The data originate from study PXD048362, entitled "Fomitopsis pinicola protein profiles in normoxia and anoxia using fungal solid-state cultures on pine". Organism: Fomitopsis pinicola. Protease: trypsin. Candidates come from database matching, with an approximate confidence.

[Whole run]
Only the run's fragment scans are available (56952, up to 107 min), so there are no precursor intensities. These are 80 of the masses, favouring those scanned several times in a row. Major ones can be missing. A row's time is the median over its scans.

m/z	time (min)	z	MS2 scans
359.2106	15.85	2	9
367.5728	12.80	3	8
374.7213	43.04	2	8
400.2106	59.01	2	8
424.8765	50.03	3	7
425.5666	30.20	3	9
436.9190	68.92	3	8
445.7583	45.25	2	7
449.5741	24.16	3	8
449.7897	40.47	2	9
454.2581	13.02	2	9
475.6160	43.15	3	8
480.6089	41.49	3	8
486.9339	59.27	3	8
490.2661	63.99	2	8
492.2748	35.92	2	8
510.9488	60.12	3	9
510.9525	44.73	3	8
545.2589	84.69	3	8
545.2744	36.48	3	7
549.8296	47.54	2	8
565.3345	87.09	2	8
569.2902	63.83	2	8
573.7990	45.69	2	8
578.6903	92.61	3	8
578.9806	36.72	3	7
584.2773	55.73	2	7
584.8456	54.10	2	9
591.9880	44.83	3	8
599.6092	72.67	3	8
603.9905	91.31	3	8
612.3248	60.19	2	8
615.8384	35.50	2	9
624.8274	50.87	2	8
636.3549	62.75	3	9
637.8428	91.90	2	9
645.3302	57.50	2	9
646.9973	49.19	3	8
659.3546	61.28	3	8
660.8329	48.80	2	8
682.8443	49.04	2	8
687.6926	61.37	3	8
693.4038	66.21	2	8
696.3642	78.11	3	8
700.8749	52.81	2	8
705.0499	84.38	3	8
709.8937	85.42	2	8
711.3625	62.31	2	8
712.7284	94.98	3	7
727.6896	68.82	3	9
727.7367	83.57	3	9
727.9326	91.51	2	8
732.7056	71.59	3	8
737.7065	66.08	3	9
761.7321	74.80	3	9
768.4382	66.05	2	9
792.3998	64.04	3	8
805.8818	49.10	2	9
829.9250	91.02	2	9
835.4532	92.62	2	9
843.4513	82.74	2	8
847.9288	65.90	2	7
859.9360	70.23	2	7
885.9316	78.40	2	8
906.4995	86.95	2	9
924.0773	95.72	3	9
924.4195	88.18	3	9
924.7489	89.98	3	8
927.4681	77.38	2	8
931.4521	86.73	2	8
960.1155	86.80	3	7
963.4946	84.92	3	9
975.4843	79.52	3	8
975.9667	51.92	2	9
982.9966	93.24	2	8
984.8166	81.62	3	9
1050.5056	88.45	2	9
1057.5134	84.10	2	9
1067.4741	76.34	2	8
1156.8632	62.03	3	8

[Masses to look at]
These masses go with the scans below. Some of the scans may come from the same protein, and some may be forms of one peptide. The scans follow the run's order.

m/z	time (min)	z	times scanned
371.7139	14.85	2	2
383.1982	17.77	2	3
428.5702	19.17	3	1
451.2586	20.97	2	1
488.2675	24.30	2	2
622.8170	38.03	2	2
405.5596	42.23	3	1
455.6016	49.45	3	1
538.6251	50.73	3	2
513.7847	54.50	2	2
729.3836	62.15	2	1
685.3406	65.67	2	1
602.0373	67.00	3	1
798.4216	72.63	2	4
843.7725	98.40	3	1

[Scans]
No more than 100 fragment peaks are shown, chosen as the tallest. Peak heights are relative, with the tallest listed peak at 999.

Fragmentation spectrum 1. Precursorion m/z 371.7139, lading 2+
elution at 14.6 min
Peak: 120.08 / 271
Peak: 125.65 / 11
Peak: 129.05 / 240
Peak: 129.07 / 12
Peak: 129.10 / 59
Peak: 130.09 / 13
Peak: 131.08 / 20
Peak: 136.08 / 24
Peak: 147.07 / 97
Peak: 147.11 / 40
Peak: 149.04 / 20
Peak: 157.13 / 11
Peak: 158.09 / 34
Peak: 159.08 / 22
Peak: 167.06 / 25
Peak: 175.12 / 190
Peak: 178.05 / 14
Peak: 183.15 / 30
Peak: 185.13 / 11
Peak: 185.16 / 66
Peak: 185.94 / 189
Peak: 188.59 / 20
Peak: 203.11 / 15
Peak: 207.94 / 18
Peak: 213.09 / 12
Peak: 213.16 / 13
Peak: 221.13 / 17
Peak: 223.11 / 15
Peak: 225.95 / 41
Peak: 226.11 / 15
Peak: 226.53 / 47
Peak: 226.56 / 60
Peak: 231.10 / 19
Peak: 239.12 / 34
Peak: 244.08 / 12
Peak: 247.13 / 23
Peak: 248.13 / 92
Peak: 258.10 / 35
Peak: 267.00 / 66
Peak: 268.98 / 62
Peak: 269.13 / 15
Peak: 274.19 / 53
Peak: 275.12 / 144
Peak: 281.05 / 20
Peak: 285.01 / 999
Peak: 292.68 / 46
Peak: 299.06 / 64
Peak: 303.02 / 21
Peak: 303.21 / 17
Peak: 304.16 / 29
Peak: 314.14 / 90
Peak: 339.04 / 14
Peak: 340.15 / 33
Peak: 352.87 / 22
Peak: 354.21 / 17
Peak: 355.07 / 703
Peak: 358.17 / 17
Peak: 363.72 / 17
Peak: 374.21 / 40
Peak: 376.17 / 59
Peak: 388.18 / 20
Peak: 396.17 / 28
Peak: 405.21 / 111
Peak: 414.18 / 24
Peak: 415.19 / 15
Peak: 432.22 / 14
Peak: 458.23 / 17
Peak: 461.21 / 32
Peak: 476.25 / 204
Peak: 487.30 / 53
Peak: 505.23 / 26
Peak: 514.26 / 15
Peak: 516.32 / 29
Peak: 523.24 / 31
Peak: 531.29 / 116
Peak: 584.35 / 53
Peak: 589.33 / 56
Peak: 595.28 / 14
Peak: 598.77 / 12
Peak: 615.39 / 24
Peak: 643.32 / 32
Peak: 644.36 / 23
What each peak is:
131.08 → a2
158.09 → y1-17
159.08 → b2
175.12 → y1
292.68 → y5^2
374.21 → y3
487.30 → y4
584.35 → y5
Match: GTPLQAR
Confidence in the match: moderate, 80%
Other candidates: something unlisted (very weak, 20%)
From: RING-type E3 ubiquitin transferase (FOMPIDRAFT_1045367, S8FW30, Fomitopsis schrenkii), if the peptide is right
Looks chimeric with: HHTFLATER, charge 3, m/z 371.19; its peaks: b2 275.12, y2 304.16, b3 376.17, y3 405.21, y4 476.25, b4 523.24, y5 589.33

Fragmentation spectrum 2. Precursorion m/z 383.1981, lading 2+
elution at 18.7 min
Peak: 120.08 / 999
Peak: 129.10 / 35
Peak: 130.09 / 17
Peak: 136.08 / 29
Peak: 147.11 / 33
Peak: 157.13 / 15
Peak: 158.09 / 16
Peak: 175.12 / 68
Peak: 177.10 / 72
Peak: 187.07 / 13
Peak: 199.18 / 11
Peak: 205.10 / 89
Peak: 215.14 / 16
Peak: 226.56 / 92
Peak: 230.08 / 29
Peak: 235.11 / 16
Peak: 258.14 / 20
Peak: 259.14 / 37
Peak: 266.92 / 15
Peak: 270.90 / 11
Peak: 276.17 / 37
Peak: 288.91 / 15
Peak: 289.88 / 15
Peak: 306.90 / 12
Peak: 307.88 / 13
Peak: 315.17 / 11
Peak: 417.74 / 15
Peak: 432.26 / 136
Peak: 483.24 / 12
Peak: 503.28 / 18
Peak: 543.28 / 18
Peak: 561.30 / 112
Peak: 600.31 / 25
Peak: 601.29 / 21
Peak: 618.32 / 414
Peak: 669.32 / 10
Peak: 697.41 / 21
What each peak is:
120.08 → imm(F)
158.09 → y1-17
175.12 → y1
177.10 → a2
187.07 → int GE
205.10 → b2
258.14 → int GVT
259.14 → y2-17
276.17 → y2
432.26 → y4
543.28 → y5-18
561.30 → y5
600.31 → y6-18
601.29 → y6-17
618.32 → y6
Match: FGEGVTR
Confidence in the match: very strong, 99%
From: Uncharacterized protein (FOMPIDRAFT_1022658, S8ECR4, Fomitopsis schrenkii)

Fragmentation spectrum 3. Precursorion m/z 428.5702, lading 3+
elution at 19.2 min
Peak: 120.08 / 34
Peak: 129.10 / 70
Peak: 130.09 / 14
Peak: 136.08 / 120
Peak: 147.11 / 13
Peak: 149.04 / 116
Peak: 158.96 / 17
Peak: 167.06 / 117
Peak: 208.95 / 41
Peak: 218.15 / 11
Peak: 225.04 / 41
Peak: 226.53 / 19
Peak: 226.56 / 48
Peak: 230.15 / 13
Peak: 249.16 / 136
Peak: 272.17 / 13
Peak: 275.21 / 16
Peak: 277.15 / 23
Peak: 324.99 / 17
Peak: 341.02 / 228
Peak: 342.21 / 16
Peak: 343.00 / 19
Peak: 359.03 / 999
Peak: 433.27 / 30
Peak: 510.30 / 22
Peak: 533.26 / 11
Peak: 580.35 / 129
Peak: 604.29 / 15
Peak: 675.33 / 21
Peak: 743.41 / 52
What each peak is:
129.10 → y1-18
130.09 → y1-17
147.11 → y1
218.15 → y2
342.21 → b3
510.30 → b5
533.26 → y5
604.29 → y6
675.33 → y7
Match: KVNPAVAAAEDAK
Confidence in the match: strong, 90%
From: 40S ribosomal protein S26 (DAEQUDRAFT_658623, A0A165PMH2, Daedalea quercina)

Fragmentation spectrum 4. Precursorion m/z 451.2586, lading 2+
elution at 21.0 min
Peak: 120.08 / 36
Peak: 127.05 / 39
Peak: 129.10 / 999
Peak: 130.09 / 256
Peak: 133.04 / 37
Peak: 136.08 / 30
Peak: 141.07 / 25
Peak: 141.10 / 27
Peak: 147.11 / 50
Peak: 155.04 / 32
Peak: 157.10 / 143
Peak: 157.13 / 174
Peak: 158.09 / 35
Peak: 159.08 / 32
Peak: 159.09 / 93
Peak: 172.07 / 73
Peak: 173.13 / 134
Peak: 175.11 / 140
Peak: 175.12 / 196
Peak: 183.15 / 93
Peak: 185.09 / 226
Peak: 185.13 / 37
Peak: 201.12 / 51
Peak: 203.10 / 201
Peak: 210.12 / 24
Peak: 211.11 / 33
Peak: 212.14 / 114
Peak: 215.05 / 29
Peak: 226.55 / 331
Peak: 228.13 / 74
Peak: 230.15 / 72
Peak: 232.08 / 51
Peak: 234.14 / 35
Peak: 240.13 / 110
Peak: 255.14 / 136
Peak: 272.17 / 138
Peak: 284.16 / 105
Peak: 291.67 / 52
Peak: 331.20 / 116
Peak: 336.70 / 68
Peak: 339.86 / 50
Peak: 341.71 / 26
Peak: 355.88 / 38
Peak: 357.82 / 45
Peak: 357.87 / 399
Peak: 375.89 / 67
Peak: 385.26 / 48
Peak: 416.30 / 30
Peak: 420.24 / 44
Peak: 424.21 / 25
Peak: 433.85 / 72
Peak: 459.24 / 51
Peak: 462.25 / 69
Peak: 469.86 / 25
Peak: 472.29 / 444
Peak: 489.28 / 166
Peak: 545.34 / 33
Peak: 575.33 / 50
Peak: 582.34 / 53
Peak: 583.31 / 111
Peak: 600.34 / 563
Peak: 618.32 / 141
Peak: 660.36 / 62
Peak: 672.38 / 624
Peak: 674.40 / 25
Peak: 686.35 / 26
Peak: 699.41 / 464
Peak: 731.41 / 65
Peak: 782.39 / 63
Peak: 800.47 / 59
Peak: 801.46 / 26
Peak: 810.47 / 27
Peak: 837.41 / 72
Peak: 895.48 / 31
What each peak is:
158.09 → y1-17
175.11 → a2
175.12 → y1
185.09 → b2-18
203.10 → b2
228.13 → y4-17^2
255.14 → y2-17
272.17 → y2
284.16 → b3-18
291.67 → y5-18^2
385.26 → y3
472.29 → y4
582.34 → y5-18
583.31 → y5-17
600.34 → y5
699.41 → y6
800.47 → y7
Match: TTVQSLPR
Confidence in the match: very strong, 99%
From: Uncharacterized protein (FOMPIDRAFT_1022658, S8ECR4, Fomitopsis schrenkii)
Looks chimeric with: KVAC[Carbamidomethyl]IGAWHPSK, charge 3, m/z 451.91; its peaks: y1 147.11, y2 234.14, y3 331.20, b4 459.24, y7 782.39, y8 895.48

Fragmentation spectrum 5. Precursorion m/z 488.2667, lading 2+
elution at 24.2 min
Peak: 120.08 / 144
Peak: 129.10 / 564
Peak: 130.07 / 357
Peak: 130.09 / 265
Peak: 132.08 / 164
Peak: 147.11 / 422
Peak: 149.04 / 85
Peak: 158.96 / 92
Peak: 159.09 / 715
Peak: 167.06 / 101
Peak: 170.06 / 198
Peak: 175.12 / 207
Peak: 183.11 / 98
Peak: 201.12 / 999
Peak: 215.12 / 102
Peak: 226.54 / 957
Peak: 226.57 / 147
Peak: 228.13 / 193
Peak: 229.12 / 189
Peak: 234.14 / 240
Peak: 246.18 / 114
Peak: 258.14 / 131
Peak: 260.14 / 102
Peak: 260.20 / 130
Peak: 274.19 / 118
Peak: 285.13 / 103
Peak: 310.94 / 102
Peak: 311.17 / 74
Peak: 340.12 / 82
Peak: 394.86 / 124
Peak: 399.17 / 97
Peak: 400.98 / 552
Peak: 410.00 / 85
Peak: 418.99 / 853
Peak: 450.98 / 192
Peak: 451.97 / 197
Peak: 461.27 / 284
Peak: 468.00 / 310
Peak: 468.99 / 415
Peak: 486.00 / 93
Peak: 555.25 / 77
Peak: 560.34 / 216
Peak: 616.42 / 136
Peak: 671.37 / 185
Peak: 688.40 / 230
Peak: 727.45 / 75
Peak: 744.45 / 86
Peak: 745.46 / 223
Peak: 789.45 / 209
What each peak is:
129.10 → y1-18
130.09 → y1-17
147.11 → y1
159.09 → imm(W)
228.13 → int VGA
234.14 → y2
258.14 → int AVS
260.14 → a2
399.17 → b3-17
461.27 → y5
555.25 → b5-17
560.34 → y6
671.37 → y7-17
688.40 → y7
789.45 → y8
Match: WTQVGAVSK
Confidence in the match: very strong, 99%
From: Uncharacterized protein (FOMPIDRAFT_1026608, S8DPV3, Fomitopsis schrenkii)

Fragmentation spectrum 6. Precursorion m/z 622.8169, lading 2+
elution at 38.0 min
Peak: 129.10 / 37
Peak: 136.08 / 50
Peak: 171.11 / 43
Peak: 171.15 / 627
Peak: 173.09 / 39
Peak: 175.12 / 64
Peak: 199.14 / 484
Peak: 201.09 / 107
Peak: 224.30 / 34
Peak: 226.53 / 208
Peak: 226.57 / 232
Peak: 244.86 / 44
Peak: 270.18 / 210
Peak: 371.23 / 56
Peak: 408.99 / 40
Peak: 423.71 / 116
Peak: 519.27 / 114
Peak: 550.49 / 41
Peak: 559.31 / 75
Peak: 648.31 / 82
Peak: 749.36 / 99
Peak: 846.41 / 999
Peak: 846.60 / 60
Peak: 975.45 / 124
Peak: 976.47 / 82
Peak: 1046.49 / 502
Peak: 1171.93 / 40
What each peak is:
171.11 → int VA
171.15 → a2
173.09 → int AE-28
175.12 → y1
199.14 → b2
201.09 → int AE
270.18 → b3
423.71 → y7^2
519.27 → y4
648.31 → y5
749.36 → y6
846.41 → y7
975.45 → y8
1046.49 → y9
Match: VVAEPTEASWR
Confidence in the match: very strong, 99%
From: Uncharacterized protein (FOMPIDRAFT_1022658, S8ECR4, Fomitopsis schrenkii)

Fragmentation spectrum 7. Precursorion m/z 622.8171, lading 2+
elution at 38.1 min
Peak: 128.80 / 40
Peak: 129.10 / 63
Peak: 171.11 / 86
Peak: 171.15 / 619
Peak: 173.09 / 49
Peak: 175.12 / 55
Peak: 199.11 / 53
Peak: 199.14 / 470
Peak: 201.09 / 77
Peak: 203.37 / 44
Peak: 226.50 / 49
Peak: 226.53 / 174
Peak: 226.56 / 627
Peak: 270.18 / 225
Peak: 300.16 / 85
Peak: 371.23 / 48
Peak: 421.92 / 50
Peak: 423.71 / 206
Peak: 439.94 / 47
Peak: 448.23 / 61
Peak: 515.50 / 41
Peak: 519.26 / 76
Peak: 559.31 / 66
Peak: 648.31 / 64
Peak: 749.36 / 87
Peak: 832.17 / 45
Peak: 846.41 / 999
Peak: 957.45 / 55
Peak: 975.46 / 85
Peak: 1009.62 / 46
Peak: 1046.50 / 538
The same precursor as scan 6 and at about the same time. Recurring here: scan 6's y1, y4, y5, y6, y7, y7^2, y8 and y9.
What each peak is:
171.11 → int VA
171.15 → a2
173.09 → int AE-28
175.12 → y1
199.11 → int PT
199.14 → b2
201.09 → int AE
270.18 → b3
300.16 → int VAE
423.71 → y7^2
448.23 → y3
519.26 → y4
648.31 → y5
749.36 → y6
846.41 → y7
957.45 → y8-18
975.46 → y8
1046.50 → y9
Match: VVAEPTEASWR
Confidence in the match: very strong, 99%
From: Uncharacterized protein (FOMPIDRAFT_1022658, S8ECR4, Fomitopsis schrenkii)

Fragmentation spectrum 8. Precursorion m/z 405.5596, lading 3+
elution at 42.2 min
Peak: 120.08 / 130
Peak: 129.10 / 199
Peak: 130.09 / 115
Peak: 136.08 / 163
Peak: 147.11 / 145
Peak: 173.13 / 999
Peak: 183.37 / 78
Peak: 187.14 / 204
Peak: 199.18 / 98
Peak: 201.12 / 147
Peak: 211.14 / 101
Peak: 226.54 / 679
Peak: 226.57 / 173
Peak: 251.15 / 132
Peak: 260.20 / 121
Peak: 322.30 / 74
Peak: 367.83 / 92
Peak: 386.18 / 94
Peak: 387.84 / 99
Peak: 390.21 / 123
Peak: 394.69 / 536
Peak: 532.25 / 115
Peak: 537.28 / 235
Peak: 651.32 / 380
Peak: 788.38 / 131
What each peak is:
120.08 → imm(F)
173.13 → a2
201.12 → b2
251.15 → int LH
386.18 → y7-17^2
390.21 → y4
394.69 → y7^2
537.28 → y5
651.32 → y6
788.38 → y7
Match: SLLLHNFGTGR
Confidence in the match: very strong, 99%
From: DNA damage-binding protein 1 (FOMPIDRAFT_1027396, S8EJ22, Fomitopsis schrenkii)

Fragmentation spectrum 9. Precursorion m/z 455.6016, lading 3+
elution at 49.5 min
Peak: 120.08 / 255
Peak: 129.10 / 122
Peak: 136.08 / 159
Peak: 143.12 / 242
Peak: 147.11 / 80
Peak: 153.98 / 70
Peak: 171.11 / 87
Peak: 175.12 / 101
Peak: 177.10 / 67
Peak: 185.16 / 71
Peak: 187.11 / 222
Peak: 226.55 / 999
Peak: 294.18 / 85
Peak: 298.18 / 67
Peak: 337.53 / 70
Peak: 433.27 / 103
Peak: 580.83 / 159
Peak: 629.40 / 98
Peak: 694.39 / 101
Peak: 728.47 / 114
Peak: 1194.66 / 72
What each peak is:
143.12 → a2
171.11 → b2
175.12 → y1
433.27 → y7^2
629.40 → y5
728.47 → y6
1194.66 → y10
Match: VAVETHVVEILR
Confidence in the match: strong, 90%
From: O-methyltransferase C-terminal domain-containing protein (FOMPIDRAFT_1041045, S8FV85, Fomitopsis schrenkii)

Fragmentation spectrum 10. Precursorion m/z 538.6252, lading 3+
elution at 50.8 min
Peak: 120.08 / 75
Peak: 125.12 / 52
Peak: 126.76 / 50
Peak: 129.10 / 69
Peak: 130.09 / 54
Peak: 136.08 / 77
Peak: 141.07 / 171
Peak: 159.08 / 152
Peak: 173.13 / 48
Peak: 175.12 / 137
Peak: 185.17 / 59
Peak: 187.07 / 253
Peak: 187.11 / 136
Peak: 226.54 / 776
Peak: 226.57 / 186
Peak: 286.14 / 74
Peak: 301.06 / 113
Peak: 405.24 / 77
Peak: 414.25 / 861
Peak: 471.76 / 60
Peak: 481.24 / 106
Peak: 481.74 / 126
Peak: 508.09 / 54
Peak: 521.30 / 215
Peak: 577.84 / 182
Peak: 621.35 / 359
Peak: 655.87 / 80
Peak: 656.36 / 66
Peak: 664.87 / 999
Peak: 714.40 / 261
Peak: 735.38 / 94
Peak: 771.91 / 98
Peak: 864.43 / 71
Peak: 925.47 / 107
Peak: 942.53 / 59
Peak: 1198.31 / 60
What each peak is:
159.08 → a2
175.12 → y1
187.07 → b2
187.11 → int VS
286.14 → b3
405.24 → y7-18^2
414.25 → y7^2
471.76 → y8^2
521.30 → y9^2
577.84 → y10^2
621.35 → y11^2
655.87 → y12-18^2
656.36 → y12-17^2
664.87 → y12^2
714.40 → y13^2
771.91 → y14^2
925.47 → y8-17
942.53 → y8
Match: ADVSSLVDGTIPQRR
Confidence in the match: very strong, 99%
From: Uncharacterized protein (FOMPIDRAFT_1022658, S8ECR4, Fomitopsis schrenkii)

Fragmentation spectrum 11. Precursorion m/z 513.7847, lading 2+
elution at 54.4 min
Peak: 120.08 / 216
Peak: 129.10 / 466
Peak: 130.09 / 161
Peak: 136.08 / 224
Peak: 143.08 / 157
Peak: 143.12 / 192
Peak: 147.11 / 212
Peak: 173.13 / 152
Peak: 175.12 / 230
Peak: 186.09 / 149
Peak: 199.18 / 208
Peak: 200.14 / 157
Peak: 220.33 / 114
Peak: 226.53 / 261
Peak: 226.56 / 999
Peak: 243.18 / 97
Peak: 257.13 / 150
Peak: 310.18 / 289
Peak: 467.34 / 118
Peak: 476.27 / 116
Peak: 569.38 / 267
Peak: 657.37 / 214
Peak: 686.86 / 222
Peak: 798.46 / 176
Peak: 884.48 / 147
What each peak is:
120.08 → imm(F)
129.10 → y1-18
130.09 → y1-17
136.08 → imm(Y)
143.08 → b2
147.11 → y1
257.13 → b3
310.18 → y2
657.37 → y5
884.48 → y7
Match: AANLFTVYK
Confidence in the match: very strong, 99%
From: Uncharacterized protein (FOMPIDRAFT_1022658, S8ECR4, Fomitopsis schrenkii)

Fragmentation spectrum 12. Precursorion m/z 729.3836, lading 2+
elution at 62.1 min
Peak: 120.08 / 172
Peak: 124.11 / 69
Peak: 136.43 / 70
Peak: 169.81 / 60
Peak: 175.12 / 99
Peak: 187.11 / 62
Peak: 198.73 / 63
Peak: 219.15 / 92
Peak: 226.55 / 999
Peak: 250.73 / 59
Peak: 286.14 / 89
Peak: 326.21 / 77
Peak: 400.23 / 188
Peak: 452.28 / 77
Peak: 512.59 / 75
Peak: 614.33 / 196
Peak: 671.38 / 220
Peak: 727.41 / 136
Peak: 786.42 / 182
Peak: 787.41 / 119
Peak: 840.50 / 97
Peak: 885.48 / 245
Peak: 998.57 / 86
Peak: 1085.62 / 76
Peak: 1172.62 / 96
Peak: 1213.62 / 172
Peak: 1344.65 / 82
Relative to scan 10, the neutral mass is about 156.10 Da lighter. Recurring here: that scan's b3 and y1. Moved by the same mass: that scan's y8 to 786.42 (y7 here).
What each peak is:
175.12 → y1
286.14 → b3
400.23 → y3
671.38 → y6
786.42 → y7
885.48 → y8
998.57 → y9
1172.62 → y11
Match: ADVSSLVDGTIPQR
Confidence in the match: very strong, 99%
From: Uncharacterized protein (FOMPIDRAFT_1022658, S8ECR4, Fomitopsis schrenkii)

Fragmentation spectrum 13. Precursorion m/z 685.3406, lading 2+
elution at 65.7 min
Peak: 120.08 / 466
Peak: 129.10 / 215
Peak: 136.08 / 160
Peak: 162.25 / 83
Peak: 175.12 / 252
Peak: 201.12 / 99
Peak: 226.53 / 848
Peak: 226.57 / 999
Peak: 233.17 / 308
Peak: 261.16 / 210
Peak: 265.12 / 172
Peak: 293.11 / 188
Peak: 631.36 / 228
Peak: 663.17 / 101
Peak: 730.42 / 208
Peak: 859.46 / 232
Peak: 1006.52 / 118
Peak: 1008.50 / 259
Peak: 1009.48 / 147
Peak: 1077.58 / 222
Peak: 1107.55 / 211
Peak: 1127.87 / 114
What each peak is:
120.08 → imm(F)
136.08 → imm(Y)
175.12 → y1
265.12 → a2
293.11 → b2
631.36 → y6
730.42 → y7
859.46 → y8
1006.52 → y9
1077.58 → y10
Match: EYAFEVAASNLR
Confidence in the match: very strong, 99%
From: Uncharacterized protein (FOMPIDRAFT_1022658, S8ECR4, Fomitopsis schrenkii)

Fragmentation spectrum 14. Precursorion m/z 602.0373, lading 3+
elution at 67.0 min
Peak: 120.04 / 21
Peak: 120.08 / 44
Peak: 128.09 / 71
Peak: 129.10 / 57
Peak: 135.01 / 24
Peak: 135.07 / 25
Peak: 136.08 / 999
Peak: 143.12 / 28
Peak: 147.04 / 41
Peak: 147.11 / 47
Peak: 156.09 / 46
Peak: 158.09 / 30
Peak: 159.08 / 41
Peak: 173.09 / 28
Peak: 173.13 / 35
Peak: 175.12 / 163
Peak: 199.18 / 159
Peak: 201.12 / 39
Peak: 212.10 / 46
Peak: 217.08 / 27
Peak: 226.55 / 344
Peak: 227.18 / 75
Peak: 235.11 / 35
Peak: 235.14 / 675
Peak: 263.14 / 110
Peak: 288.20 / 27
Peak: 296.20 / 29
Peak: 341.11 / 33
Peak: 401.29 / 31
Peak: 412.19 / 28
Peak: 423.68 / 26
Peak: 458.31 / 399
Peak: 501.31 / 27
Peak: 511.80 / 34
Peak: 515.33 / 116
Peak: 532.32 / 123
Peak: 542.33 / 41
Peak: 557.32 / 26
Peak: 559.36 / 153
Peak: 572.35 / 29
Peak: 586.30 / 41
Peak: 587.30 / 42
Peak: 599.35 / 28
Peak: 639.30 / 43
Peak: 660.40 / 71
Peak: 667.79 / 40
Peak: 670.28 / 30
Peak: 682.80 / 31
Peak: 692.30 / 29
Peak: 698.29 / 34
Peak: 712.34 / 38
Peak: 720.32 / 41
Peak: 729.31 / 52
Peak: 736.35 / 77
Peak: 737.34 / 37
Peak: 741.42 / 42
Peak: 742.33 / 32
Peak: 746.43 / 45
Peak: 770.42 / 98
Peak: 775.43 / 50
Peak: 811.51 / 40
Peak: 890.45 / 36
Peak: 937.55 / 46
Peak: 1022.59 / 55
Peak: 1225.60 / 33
What each peak is: nothing assigned
Match: no reliable match

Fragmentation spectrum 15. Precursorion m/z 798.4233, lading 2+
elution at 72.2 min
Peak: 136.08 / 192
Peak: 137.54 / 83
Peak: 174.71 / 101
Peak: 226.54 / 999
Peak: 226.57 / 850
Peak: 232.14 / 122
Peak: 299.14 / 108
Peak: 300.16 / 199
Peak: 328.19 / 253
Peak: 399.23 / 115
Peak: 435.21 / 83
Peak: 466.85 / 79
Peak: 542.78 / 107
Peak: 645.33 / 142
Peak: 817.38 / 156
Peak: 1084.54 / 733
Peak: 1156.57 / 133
What each peak is:
232.14 → y2
300.16 → int DLA
328.19 → b3
542.78 → y12^2
645.33 → y7
817.38 → y9
1084.54 → y12
Match: VLDLAPGIGDVAGADGR
Confidence in the match: strong, 90%
From: Uncharacterized protein (FOMPIDRAFT_1022658, S8ECR4, Fomitopsis schrenkii)

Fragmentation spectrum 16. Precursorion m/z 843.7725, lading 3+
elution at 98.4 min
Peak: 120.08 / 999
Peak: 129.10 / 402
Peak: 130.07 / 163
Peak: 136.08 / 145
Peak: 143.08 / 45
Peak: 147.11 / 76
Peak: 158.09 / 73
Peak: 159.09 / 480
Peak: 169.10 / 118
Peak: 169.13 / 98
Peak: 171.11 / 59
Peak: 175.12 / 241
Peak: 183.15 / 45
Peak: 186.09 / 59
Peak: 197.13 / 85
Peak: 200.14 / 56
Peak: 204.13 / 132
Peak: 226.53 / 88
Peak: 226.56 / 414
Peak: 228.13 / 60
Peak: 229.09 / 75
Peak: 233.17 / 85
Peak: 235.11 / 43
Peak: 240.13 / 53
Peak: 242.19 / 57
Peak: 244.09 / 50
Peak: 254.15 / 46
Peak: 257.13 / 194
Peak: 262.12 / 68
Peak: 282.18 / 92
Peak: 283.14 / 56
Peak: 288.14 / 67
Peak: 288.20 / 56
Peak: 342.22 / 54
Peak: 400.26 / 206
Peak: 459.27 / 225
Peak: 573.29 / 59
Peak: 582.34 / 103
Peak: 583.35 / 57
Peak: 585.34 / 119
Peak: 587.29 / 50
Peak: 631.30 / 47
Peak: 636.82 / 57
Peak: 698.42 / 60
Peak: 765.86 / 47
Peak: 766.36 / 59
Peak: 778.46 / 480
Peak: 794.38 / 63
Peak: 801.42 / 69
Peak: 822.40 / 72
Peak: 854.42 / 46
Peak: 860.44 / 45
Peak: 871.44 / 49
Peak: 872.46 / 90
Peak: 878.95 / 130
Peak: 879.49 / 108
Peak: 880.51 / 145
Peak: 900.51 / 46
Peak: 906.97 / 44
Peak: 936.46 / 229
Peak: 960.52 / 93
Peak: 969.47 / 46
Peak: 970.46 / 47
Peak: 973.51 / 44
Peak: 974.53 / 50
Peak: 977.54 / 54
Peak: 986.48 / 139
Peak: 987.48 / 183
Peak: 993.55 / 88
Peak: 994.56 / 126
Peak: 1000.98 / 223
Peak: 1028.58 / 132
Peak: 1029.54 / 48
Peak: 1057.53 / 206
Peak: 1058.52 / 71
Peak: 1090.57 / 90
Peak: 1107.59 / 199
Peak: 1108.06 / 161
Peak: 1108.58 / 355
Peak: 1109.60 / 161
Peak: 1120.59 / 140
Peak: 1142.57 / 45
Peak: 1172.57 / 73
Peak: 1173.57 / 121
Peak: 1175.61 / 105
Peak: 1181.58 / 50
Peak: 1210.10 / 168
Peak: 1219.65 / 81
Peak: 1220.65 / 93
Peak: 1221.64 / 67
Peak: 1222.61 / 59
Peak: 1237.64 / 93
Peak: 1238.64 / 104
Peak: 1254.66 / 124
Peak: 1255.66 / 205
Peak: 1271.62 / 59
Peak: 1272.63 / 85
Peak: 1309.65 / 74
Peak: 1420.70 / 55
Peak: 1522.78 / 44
Compared with scan 11, the neutral mass is about 1502.74 Da heavier. The peaks in common include scan 11's b2, b3 and y1.
What each peak is:
120.08 → imm(F)
129.10 → y1-18
136.08 → imm(Y)
143.08 → b2
147.11 → y1
204.13 → y2
254.15 → int PVG
257.13 → b3
283.14 → int NAP
400.26 → y4
585.34 → y6
698.42 → y7
906.97 → y16^2
960.52 → y9
1090.57 → y10-17
1107.59 → y10
1220.65 → y11
1309.65 → b12
Match: AANLFTVYKDADLFDFINAPVGK
Confidence in the match: very strong, 99%
From: Uncharacterized protein (FOMPIDRAFT_1022658, S8ECR4, Fomitopsis schrenkii)
Looks chimeric with: IKTDEGNLDWVFNNTPVFFIR, charge 3, m/z 842.43; its peaks: y1 175.12, b2 242.19, y2 288.20, y4 582.34, y6 778.46, b9 986.48, y8 993.55, b10 1172.57, y10 1254.66, b11 1271.62

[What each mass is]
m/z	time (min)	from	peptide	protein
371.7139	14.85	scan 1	GTPLQAR (uncertain)	RING-type E3 ubiquitin transferase (S8FW30), if the peptide is right
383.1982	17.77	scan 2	FGEGVTR	Uncharacterized protein (S8ECR4)
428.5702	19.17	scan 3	KVNPAVAAAEDAK	40S ribosomal protein S26 (A0A165PMH2)
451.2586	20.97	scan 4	TTVQSLPR	Uncharacterized protein (S8ECR4)
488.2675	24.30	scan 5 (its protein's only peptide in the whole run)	WTQVGAVSK	Uncharacterized protein (S8DPV3) (rests on one peptide)
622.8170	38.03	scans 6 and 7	VVAEPTEASWR	Uncharacterized protein (S8ECR4)
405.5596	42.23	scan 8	SLLLHNFGTGR	DNA damage-binding protein 1 (S8EJ22)
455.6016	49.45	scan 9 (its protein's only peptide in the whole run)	VAVETHVVEILR	O-methyltransferase C-terminal domain-containing protein (S8FV85) (rests on one peptide)
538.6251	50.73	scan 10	ADVSSLVDGTIPQRR	Uncharacterized protein (S8ECR4)
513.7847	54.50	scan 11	AANLFTVYK	Uncharacterized protein (S8ECR4)
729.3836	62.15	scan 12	ADVSSLVDGTIPQR	Uncharacterized protein (S8ECR4)
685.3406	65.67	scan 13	EYAFEVAASNLR	Uncharacterized protein (S8ECR4)
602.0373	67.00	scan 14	unknown	-
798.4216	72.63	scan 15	VLDLAPGIGDVAGADGR	Uncharacterized protein (S8ECR4)
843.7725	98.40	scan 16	AANLFTVYKDADLFDFINAPVGK	Uncharacterized protein (S8ECR4)

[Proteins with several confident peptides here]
- Scans 2, 4, 6, 7, 10, 11, 12, 13, 15 and 16: 9 peptides of Uncharacterized protein (FOMPIDRAFT_1022658, S8ECR4, Fomitopsis schrenkii). These scans cover residues 58-76, 125-135, 163-185, 304-311 and 452-483 of its 496 residues.